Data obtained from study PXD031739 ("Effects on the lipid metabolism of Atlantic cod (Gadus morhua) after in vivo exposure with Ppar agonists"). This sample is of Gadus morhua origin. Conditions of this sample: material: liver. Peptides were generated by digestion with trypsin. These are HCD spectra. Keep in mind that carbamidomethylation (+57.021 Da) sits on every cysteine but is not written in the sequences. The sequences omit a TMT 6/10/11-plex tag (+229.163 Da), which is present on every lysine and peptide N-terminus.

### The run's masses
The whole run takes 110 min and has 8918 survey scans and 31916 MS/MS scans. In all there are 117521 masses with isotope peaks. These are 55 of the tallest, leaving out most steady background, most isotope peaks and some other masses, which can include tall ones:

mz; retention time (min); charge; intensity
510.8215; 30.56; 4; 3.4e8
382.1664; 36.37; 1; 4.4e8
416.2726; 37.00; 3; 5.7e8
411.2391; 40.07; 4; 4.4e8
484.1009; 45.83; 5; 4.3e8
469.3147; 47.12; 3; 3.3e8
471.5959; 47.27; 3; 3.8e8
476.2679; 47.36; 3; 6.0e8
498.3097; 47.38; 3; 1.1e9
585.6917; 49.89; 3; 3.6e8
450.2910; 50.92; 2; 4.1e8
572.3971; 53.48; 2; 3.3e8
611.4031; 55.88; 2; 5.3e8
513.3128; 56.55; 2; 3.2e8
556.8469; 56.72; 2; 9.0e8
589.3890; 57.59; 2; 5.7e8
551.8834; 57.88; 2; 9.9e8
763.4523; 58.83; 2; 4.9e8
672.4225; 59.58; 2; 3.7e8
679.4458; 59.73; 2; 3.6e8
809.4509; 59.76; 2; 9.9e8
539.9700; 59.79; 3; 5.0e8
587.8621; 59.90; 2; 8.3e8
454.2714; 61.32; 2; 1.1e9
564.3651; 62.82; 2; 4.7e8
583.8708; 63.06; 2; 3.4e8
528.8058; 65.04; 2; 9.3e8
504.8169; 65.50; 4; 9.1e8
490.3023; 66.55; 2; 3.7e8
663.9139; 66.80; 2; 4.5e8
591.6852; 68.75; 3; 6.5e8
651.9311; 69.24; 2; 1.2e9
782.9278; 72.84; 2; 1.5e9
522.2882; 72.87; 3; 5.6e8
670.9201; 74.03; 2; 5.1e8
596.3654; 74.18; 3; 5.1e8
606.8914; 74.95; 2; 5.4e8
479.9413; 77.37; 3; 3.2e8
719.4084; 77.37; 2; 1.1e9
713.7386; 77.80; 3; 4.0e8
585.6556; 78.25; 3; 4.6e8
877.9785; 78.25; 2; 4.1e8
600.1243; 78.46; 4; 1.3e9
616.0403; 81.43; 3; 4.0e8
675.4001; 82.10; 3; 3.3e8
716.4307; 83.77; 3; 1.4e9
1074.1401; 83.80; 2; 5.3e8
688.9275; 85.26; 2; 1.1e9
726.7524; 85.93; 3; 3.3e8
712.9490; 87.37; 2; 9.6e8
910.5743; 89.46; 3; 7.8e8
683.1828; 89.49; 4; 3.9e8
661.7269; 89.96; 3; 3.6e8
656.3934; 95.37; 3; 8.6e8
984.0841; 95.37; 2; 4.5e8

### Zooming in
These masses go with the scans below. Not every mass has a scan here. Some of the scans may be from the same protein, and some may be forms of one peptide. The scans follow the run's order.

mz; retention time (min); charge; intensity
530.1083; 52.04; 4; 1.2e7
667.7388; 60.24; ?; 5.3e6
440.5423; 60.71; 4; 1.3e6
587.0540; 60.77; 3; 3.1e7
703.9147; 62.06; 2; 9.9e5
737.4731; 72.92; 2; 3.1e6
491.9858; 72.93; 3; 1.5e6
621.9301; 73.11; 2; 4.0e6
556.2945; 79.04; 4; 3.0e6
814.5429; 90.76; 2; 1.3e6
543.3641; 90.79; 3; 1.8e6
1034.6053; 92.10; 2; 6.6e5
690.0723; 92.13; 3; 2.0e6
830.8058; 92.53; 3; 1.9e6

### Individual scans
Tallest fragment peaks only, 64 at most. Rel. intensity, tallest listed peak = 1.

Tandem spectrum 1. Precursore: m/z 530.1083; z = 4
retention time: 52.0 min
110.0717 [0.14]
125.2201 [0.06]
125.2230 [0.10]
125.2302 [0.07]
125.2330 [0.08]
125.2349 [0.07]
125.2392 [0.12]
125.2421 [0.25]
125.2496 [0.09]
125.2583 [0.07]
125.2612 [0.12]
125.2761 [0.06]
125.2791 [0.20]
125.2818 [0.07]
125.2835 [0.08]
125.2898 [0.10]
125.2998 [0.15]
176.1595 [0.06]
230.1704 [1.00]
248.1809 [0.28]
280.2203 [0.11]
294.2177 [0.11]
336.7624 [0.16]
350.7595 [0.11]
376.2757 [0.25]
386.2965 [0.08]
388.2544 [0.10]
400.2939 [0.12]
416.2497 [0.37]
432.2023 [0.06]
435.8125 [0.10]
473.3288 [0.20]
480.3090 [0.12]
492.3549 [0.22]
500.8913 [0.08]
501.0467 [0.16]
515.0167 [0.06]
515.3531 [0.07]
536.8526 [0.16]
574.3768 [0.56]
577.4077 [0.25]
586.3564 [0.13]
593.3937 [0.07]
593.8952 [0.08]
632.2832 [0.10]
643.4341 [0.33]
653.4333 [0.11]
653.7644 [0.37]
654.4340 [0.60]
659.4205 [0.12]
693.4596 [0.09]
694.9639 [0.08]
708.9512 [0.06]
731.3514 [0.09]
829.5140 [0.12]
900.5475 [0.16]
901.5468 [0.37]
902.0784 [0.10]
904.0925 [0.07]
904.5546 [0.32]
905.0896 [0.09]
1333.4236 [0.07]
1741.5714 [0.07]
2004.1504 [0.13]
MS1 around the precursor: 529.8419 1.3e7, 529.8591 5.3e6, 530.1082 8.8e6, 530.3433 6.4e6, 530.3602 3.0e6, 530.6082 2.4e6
Marked peaks: 230.1704 (cleaved tag); 294.2177 (b1(2+)); 350.7595 (b2(2+)); 376.2757 (y1); 400.2939 (b3(2+)); 480.3090 (b4(2+)); 515.0167 (b7(3+)); 515.3531 (b7(3+) iso1); 536.8526 (b5(2+)); 574.3768 (y3); 593.3937 (b6(2+)); 593.8952 (b6(2+) iso1); 659.4205 (y7(2+)); 708.9512 (y8(2+))
Assignment: KIVCLLKPTK via the M+1 peak
P(correct): 0.99
Also possible: none

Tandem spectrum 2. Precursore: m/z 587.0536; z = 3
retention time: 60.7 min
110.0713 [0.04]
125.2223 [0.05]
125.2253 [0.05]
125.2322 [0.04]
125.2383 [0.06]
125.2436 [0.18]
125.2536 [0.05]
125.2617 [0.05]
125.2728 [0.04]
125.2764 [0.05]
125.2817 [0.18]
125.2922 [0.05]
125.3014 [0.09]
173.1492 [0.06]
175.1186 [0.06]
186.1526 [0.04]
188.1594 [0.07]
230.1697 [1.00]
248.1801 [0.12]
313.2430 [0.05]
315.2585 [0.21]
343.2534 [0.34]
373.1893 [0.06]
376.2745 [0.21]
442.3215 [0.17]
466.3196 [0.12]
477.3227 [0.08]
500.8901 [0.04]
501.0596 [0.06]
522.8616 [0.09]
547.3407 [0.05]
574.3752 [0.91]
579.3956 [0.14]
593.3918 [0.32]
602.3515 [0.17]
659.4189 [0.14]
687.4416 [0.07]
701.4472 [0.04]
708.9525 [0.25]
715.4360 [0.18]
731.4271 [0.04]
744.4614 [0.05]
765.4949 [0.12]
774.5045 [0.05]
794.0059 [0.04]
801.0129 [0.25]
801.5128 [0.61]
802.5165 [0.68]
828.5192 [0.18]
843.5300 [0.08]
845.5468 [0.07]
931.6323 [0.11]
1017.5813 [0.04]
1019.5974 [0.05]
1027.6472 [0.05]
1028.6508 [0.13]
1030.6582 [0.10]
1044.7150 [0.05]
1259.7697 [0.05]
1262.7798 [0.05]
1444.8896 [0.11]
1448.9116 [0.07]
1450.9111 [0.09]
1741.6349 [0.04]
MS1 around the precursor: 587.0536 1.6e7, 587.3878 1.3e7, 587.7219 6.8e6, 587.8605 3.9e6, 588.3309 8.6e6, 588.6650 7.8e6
Marked peaks: 230.1697 (cleaved tag); 315.2585 (a1); 343.2534 (b1); 373.1893 (internal-VCL); 376.2745 (y1); 442.3215 (b2); 466.3196 (y4(2+)); 477.3227 (y2); 522.8616 (y5(2+)); 574.3752 (y3); 593.3918 (b6(2+)); 602.3515 (b3); 659.4189 (y7(2+)); 687.4416 (a4); 708.9525 (y8(2+)); 715.4360 (b4); 744.4614 (internal-CLLK); 828.5192 (b5); 931.6323 (y4); 1044.7150 (y5)
Assignment: IVCLLKPTK
P(correct): 0.99
Also possible: none

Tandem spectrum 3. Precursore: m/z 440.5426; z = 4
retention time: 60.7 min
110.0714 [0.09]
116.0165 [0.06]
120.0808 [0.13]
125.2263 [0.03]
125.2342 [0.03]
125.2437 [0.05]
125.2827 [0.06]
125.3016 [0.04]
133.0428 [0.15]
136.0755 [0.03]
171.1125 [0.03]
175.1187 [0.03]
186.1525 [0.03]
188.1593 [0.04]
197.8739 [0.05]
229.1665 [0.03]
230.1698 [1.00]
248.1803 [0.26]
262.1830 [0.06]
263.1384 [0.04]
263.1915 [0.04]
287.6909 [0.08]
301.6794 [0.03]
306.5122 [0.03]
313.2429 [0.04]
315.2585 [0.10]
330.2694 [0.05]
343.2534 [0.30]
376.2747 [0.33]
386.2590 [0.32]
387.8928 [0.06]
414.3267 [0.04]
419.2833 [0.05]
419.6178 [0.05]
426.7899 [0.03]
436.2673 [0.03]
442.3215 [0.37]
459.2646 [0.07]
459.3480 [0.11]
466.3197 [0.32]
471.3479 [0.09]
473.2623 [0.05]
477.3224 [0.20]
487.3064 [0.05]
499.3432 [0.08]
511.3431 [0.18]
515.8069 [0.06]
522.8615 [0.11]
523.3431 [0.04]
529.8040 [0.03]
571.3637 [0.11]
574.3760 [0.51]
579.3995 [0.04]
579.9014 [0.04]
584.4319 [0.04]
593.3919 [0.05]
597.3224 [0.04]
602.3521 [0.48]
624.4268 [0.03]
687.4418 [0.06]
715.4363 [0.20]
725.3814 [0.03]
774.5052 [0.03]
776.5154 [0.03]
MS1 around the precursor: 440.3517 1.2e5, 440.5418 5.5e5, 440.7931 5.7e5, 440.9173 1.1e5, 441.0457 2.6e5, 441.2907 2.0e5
Same neutral mass as scan 2, at another charge and at about the same time. Shared peaks include scan 2's b3, b4, b6(2+), y1, y2, y3, y4(2+) and y5(2+).
Marked peaks: 133.0428 (imm. C(cam)); 230.1698 (cleaved tag); 287.6909 (y3(2+)); 315.2585 (a1); 343.2534 (b1); 376.2747 (y1); 414.3267 (a2); 442.3215 (b2); 466.3197 (y4(2+)); 471.3479 (internal-LK); 477.3224 (y2); 522.8615 (y5(2+)); 574.3760 (y3); 579.3995 (y6(2+)); 579.9014 (y6(2+) iso1); 584.4319 (internal-LLK); 593.3919 (b6(2+)); 602.3521 (b3); 687.4418 (a4); 715.4363 (b4)
Assignment: IVCLLKPTK
P(correct): 0.99
Also possible: none

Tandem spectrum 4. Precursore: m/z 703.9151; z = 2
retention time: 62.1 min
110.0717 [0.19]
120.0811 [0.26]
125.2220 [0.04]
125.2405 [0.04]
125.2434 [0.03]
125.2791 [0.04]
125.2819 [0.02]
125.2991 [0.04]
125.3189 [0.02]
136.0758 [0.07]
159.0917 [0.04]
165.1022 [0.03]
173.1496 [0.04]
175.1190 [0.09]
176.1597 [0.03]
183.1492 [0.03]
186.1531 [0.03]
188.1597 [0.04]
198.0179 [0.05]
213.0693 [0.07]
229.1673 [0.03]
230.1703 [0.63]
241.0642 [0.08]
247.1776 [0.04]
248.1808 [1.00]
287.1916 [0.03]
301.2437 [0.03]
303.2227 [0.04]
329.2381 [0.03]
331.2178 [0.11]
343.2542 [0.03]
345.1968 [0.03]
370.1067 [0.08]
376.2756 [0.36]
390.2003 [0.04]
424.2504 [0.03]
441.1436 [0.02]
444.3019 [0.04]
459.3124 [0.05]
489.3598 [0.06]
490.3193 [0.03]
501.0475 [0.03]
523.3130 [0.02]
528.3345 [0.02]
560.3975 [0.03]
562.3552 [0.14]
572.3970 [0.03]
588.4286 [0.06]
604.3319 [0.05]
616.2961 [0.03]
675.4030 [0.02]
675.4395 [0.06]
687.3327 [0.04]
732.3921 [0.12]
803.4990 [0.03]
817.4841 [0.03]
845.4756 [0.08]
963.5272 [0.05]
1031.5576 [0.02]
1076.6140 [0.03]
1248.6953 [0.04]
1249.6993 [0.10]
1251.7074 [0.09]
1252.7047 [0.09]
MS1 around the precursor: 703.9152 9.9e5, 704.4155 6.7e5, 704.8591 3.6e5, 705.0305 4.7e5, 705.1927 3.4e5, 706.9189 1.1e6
Marked peaks: 159.0917 (imm. W); 230.1703 (cleaved tag); 303.2227 (a1); 331.2178 (b1); 376.2756 (y1); 444.3019 (b2); 562.3552 (y2); 604.3319 (b3); 675.4395 (y3); 732.3921 (b4); 803.4990 (y4); 817.4841 (a5); 845.4756 (b5); 963.5272 (y5); 1031.5576 (b6); 1076.6140 (y6)
Assignment: TLCQIWK
P(correct): 0.99
Also possible: none

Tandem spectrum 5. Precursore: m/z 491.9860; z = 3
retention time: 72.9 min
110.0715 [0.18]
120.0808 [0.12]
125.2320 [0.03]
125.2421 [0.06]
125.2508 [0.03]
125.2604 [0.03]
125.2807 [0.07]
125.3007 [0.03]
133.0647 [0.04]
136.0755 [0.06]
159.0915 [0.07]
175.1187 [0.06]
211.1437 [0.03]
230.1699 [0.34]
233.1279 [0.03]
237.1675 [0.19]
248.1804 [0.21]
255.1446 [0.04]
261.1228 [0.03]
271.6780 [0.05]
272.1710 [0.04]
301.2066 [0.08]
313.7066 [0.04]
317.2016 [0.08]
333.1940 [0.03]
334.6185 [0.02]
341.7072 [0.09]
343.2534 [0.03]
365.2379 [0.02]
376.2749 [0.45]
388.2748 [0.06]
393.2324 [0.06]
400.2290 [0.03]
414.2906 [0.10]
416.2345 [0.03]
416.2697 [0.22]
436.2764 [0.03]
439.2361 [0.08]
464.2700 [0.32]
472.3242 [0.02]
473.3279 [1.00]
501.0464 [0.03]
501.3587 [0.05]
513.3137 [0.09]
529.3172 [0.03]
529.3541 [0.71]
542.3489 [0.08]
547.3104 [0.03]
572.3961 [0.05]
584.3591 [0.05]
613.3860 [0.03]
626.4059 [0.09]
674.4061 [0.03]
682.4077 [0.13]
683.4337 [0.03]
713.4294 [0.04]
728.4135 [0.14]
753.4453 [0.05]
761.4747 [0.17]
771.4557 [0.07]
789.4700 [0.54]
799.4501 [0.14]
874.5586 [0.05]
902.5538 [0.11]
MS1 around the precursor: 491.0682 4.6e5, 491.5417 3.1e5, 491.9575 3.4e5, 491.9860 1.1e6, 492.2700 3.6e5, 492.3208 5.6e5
Marked peaks: 136.0755 (imm. Y); 211.1437 (internal-LP); 230.1699 (cleaved tag); 233.1279 (internal-PY-CO); 237.1675 (y2(2+)); 261.1228 (internal-PY); 317.2016 (b1); 376.2749 (y1); 388.2748 (a2); 416.2697 (b2); 473.3279 (y2); 501.3587 (a3); 529.3541 (b3); 572.3961 (y3); 626.4059 (b4); 761.4747 (a5); 771.4557 (b5-H2O); 789.4700 (b5); 874.5586 (a6); 902.5538 (b6)
Assignment: SVLPYLVPK
P(correct): 0.99
Also possible: none

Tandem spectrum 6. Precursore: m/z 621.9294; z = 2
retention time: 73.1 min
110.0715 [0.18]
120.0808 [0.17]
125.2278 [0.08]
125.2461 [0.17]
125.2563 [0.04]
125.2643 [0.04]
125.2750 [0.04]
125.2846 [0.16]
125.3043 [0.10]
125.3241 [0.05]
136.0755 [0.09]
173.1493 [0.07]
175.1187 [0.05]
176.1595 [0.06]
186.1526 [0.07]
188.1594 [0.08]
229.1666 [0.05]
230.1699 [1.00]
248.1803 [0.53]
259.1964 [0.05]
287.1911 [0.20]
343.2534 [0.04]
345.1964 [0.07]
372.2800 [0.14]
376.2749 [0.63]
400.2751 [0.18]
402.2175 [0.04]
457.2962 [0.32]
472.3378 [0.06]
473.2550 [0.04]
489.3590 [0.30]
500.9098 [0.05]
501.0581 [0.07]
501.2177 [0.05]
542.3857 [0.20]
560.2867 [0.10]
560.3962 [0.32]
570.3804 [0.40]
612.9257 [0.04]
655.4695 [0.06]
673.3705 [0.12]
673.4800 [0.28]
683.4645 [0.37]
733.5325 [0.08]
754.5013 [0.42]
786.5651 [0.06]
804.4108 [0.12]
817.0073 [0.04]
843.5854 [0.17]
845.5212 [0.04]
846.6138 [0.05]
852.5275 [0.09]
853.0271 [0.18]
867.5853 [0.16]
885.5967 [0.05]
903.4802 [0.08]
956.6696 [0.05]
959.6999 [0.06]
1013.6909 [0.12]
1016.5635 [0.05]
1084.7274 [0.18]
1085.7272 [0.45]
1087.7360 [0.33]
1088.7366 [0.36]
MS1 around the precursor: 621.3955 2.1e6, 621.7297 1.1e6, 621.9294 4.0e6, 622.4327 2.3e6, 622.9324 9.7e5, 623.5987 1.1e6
Marked peaks: 230.1699 (cleaved tag); 259.1964 (a1); 287.1911 (b1); 372.2800 (a2); 376.2749 (y1); 400.2751 (b2); 457.2962 (b3); 472.3378 (y2-NH3); 489.3590 (y2); 542.3857 (y3-H2O); 560.3962 (y3); 570.3804 (b4); 612.9257 (parent-H2O(2+)); 655.4695 (y4-H2O); 673.4800 (y4); 683.4645 (b5); 754.5013 (b6); 786.5651 (y5); 843.5854 (y6); 867.5853 (b7); 956.6696 (y7)
Assignment: GLGILALK
P(correct): 0.99
Also possible: none

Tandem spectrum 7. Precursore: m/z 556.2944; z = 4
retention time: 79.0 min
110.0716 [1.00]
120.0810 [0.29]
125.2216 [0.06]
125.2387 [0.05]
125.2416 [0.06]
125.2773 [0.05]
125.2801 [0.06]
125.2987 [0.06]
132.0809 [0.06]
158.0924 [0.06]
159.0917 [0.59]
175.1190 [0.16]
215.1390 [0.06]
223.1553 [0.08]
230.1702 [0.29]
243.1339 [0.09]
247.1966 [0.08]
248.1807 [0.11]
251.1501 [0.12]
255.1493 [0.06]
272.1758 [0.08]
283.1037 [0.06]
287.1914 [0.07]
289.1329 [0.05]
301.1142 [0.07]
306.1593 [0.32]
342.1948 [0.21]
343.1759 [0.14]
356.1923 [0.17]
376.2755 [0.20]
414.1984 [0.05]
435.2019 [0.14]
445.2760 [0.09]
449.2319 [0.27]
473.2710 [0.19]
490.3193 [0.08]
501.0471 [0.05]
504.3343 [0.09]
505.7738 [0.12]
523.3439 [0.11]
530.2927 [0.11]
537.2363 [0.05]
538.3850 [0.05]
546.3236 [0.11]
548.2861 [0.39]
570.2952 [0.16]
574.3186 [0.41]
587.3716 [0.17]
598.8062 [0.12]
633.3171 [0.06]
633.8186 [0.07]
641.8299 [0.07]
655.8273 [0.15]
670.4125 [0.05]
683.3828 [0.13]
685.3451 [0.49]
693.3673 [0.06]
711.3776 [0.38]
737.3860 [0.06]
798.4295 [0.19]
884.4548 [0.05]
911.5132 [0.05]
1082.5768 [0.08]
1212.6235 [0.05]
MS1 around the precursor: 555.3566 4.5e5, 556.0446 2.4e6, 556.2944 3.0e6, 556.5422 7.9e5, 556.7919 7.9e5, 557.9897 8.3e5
Marked peaks: 110.0716 (imm. H); 158.0924 (y1-NH3); 159.0917 (imm. W); 175.1190 (y1); 215.1390 (internal-LE-CO); 223.1553 (internal-LH-CO); 230.1702 (cleaved tag); 243.1339 (internal-LE); 251.1501 (internal-LH); 283.1037 (internal-EGN-H2O); 287.1914 (b1); 289.1329 (y2-NH3); 301.1142 (internal-EGN); 306.1593 (y2); 343.1759 (y5(2+)); 356.1923 (b4(2+)); 414.1984 (internal-LEGN); 435.2019 (y3); 445.2760 (a2); 449.2319 (b5(2+)); 473.2710 (b2); 505.7738 (b6(2+)); 546.3236 (a3); 548.2861 (y4); 570.2952 (b7(2+)); 574.3186 (b3); 598.8062 (b8(2+)); 655.8273 (b9(2+)); 683.3828 (a4); 685.3451 (y5); 693.3673 (b4-H2O); 711.3776 (b4); 798.4295 (y6); 911.5132 (y7); 1082.5768 (y9)
Assignment: GWTHWLEGNLLHLEMR via the M+1 peak
P(correct): 0.99
Also possible: none

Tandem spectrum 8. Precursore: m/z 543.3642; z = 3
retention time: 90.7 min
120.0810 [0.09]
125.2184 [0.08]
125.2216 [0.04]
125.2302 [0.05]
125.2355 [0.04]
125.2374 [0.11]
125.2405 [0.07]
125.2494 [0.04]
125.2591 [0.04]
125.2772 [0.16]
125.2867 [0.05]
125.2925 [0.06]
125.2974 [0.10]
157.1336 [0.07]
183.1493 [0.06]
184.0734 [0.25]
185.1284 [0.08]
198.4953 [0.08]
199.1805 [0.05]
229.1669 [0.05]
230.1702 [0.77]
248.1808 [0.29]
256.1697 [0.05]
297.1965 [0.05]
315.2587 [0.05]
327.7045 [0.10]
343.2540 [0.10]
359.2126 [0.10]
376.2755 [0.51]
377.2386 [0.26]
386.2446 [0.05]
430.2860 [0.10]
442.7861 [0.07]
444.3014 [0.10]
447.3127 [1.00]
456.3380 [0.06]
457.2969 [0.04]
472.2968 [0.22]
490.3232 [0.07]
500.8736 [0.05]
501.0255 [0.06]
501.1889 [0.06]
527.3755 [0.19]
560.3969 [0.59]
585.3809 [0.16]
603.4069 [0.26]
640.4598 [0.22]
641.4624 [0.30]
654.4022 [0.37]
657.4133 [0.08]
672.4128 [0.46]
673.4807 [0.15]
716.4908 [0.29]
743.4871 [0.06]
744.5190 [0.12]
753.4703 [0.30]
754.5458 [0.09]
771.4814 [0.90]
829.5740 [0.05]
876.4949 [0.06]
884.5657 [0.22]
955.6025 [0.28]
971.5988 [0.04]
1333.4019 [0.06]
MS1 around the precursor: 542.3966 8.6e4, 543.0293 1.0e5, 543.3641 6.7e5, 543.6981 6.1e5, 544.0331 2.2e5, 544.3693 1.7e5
Marked peaks: 157.1336 (internal-IA-CO); 185.1284 (internal-IA); 230.1702 (cleaved tag); 359.2126 (b1); 376.2755 (y1); 430.2860 (y2-NH3); 444.3014 (a2); 447.3127 (y2); 472.2968 (b2); 560.3969 (y3); 585.3809 (b3); 654.4022 (b4-H2O); 672.4128 (b4); 673.4807 (y4); 743.4871 (a5); 744.5190 (y5); 753.4703 (b5-H2O); 771.4814 (b5); 884.5657 (b6); 955.6025 (b7)
Assignment: ELISVIALLAK
P(correct): 0.99
Also possible: none

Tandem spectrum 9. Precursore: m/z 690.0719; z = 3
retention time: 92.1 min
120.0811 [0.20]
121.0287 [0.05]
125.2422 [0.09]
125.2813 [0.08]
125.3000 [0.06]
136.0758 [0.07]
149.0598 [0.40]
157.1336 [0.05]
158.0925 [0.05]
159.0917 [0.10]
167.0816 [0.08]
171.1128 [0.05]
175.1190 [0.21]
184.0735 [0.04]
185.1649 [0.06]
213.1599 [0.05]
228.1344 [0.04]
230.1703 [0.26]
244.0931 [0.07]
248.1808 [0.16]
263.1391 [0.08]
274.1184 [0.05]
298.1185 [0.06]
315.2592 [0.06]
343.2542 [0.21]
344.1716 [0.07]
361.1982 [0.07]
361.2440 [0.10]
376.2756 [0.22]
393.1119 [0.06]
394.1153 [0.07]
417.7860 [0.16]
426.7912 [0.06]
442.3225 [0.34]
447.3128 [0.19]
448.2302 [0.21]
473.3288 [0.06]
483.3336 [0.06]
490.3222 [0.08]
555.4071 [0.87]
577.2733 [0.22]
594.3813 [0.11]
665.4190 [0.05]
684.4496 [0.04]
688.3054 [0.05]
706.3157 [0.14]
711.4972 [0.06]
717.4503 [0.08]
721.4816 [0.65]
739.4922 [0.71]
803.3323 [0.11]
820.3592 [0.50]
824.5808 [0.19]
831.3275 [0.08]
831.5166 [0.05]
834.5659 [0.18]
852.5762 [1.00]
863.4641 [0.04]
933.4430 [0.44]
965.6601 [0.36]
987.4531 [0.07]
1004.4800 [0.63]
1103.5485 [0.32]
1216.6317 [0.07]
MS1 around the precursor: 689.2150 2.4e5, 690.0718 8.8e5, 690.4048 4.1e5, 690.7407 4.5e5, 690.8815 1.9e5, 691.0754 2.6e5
Marked peaks: 158.0925 (y1-NH3); 159.0917 (imm. W); 171.1128 (internal-VA); 175.1190 (y1); 185.1649 (internal-VL-CO); 213.1599 (internal-VL); 228.1344 (internal-LN); 230.1703 (cleaved tag); 244.0931 (internal-NE); 274.1184 (internal-SW); 315.2592 (a1); 343.2542 (b1); 344.1716 (y2-NH3); 361.1982 (y2); 442.3225 (b2); 448.2302 (y3); 555.4071 (b3); 577.2733 (y4); 688.3054 (y5-H2O); 706.3157 (y5); 711.4972 (a5); 721.4816 (b5-H2O); 739.4922 (b5); 803.3323 (y6-NH3); 820.3592 (y6); 824.5808 (a6); 834.5659 (b6-H2O); 852.5762 (b6); 933.4430 (y7); 965.6601 (b7); 987.4531 (y8-NH3); 1004.4800 (y8); 1103.5485 (y9); 1216.6317 (y10)
Assignment: LVLPSLLVALNEESWR
P(correct): 0.99
Also possible: none

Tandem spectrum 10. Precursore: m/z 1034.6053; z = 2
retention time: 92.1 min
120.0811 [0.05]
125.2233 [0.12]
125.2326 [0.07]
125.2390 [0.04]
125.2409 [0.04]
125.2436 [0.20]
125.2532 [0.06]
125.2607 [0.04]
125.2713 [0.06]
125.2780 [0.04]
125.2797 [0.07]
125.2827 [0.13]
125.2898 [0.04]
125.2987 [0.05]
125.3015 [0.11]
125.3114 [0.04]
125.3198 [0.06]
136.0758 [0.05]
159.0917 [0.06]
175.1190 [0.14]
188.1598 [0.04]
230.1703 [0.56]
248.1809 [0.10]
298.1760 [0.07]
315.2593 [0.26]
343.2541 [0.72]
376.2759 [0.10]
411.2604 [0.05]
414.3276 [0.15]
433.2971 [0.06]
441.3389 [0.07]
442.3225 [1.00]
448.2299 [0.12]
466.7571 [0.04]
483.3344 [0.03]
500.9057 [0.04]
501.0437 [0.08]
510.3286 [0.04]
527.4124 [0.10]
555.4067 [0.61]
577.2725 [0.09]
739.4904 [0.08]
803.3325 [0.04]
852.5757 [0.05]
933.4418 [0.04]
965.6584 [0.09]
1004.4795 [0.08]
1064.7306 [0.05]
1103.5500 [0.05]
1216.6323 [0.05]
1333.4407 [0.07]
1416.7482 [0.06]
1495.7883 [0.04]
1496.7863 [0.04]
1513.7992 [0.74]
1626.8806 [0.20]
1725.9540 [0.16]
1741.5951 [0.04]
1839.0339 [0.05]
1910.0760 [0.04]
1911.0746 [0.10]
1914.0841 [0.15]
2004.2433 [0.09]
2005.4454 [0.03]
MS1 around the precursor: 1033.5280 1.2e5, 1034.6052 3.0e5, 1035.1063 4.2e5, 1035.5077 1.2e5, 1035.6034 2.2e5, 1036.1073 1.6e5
The same neutral mass as scan 9, at another charge and at about the same time. Shared peaks include scan 9's b7, y1, y3, y4, y7, y8, y9 and y10.
Marked peaks: 159.0917 (imm. W); 175.1190 (y1); 230.1703 (cleaved tag); 298.1760 (internal-LPS); 315.2593 (a1); 343.2541 (b1); 411.2604 (internal-LPSL); 414.3276 (a2); 442.3225 (b2); 448.2299 (y3); 510.3286 (internal-PSLLV); 527.4124 (a3); 555.4067 (b3); 577.2725 (y4); 739.4904 (b5); 803.3325 (y6-NH3); 852.5757 (b6); 933.4418 (y7); 965.6584 (b7); 1004.4795 (y8); 1064.7306 (b8); 1103.5500 (y9); 1216.6323 (y10); 1416.7482 (y12); 1495.7883 (y13-H2O); 1496.7863 (y13-NH3); 1513.7992 (y13); 1626.8806 (y14); 1725.9540 (y15)
Assignment: LVLPSLLVALNEESWR
P(correct): 0.99
Also possible: none

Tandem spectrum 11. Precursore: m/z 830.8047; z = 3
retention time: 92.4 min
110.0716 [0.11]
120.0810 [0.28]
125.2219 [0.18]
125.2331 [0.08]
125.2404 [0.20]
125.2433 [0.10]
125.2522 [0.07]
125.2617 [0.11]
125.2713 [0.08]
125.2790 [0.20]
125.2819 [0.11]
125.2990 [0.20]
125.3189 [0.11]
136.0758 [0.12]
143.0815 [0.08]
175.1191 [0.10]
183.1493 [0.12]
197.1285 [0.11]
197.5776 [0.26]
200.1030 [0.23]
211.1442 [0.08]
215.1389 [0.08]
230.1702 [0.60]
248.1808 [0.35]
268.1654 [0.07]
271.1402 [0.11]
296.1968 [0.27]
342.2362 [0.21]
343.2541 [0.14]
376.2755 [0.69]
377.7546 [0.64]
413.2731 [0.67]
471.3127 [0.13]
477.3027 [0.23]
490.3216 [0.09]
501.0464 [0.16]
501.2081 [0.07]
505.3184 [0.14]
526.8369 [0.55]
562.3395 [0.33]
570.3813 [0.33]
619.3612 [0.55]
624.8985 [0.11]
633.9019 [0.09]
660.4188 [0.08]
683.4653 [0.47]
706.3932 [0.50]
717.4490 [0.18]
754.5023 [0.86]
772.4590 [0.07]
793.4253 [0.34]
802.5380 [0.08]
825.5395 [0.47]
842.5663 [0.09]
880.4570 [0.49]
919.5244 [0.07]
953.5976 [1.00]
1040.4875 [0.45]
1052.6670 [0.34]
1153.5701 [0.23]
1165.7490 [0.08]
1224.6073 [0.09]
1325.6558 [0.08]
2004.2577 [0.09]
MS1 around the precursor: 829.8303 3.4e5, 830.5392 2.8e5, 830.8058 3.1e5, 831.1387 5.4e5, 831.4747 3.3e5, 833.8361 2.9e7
Marked peaks: 143.0815 (internal-AA); 197.1285 (internal-LT-H2O); 200.1030 (internal-AQ); 215.1389 (internal-LT); 230.1702 (cleaved tag); 271.1402 (internal-AAQ); 343.2541 (b1); 376.2755 (y1); 471.3127 (b2); 505.3184 (y2); 562.3395 (y3); 570.3813 (b3); 619.3612 (y4); 683.4653 (b4); 706.3932 (y5); 754.5023 (b5); 793.4253 (y6); 825.5395 (b6); 880.4570 (y7); 953.5976 (b7); 1040.4875 (y8); 1052.6670 (b8); 1153.5701 (y9); 1165.7490 (b9); 1224.6073 (y10); 1325.6558 (y11)
Assignment: LQVLAAQVLTALCSSSGGEK
P(correct): 0.99
Also possible: none

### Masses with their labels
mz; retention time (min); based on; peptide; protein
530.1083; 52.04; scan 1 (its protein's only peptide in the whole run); KIVCLLKPTK via the M+1 peak; rbp5 (rests on one peptide)
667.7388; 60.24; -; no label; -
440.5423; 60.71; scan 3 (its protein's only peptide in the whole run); IVCLLKPTK; rbp5 (rests on one peptide)
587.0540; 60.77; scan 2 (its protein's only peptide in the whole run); IVCLLKPTK; rbp5 (rests on one peptide)
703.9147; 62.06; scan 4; TLCQIWK; GCN1
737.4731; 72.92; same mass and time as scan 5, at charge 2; SVLPYLVPK; GCN1
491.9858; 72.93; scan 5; SVLPYLVPK; GCN1
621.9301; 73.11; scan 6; GLGILALK; GCN1
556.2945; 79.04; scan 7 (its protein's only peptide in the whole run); GWTHWLEGNLLHLEMR via the M+1 peak; rbp5 (rests on one peptide)
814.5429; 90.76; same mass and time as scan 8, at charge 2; ELISVIALLAK; GCN1
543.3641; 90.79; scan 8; ELISVIALLAK; GCN1
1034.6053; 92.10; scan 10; LVLPSLLVALNEESWR; GCN1
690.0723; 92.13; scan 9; LVLPSLLVALNEESWR; GCN1
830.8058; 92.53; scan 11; LQVLAAQVLTALCSSSGGEK; GCN1

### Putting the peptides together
- Scans 1, 2, 3 and 7: 3 peptides of Cellular retinoic acid-binding protein 1 (rbp5, A0A8C4ZQC8). These scans cover residues 33-42 and 109-124 of its 138 residues.
- Scans 4, 5, 6, 8, 9, 10 and 11: 6 peptides of GCN1 activator of EIF2AK4 (GCN1, A0A8C5CDD9). These scans cover residues 48-58, 147-153, 1007-1026, 1358-1365, 1448-1463 and 2026-2034 of its 2624 residues.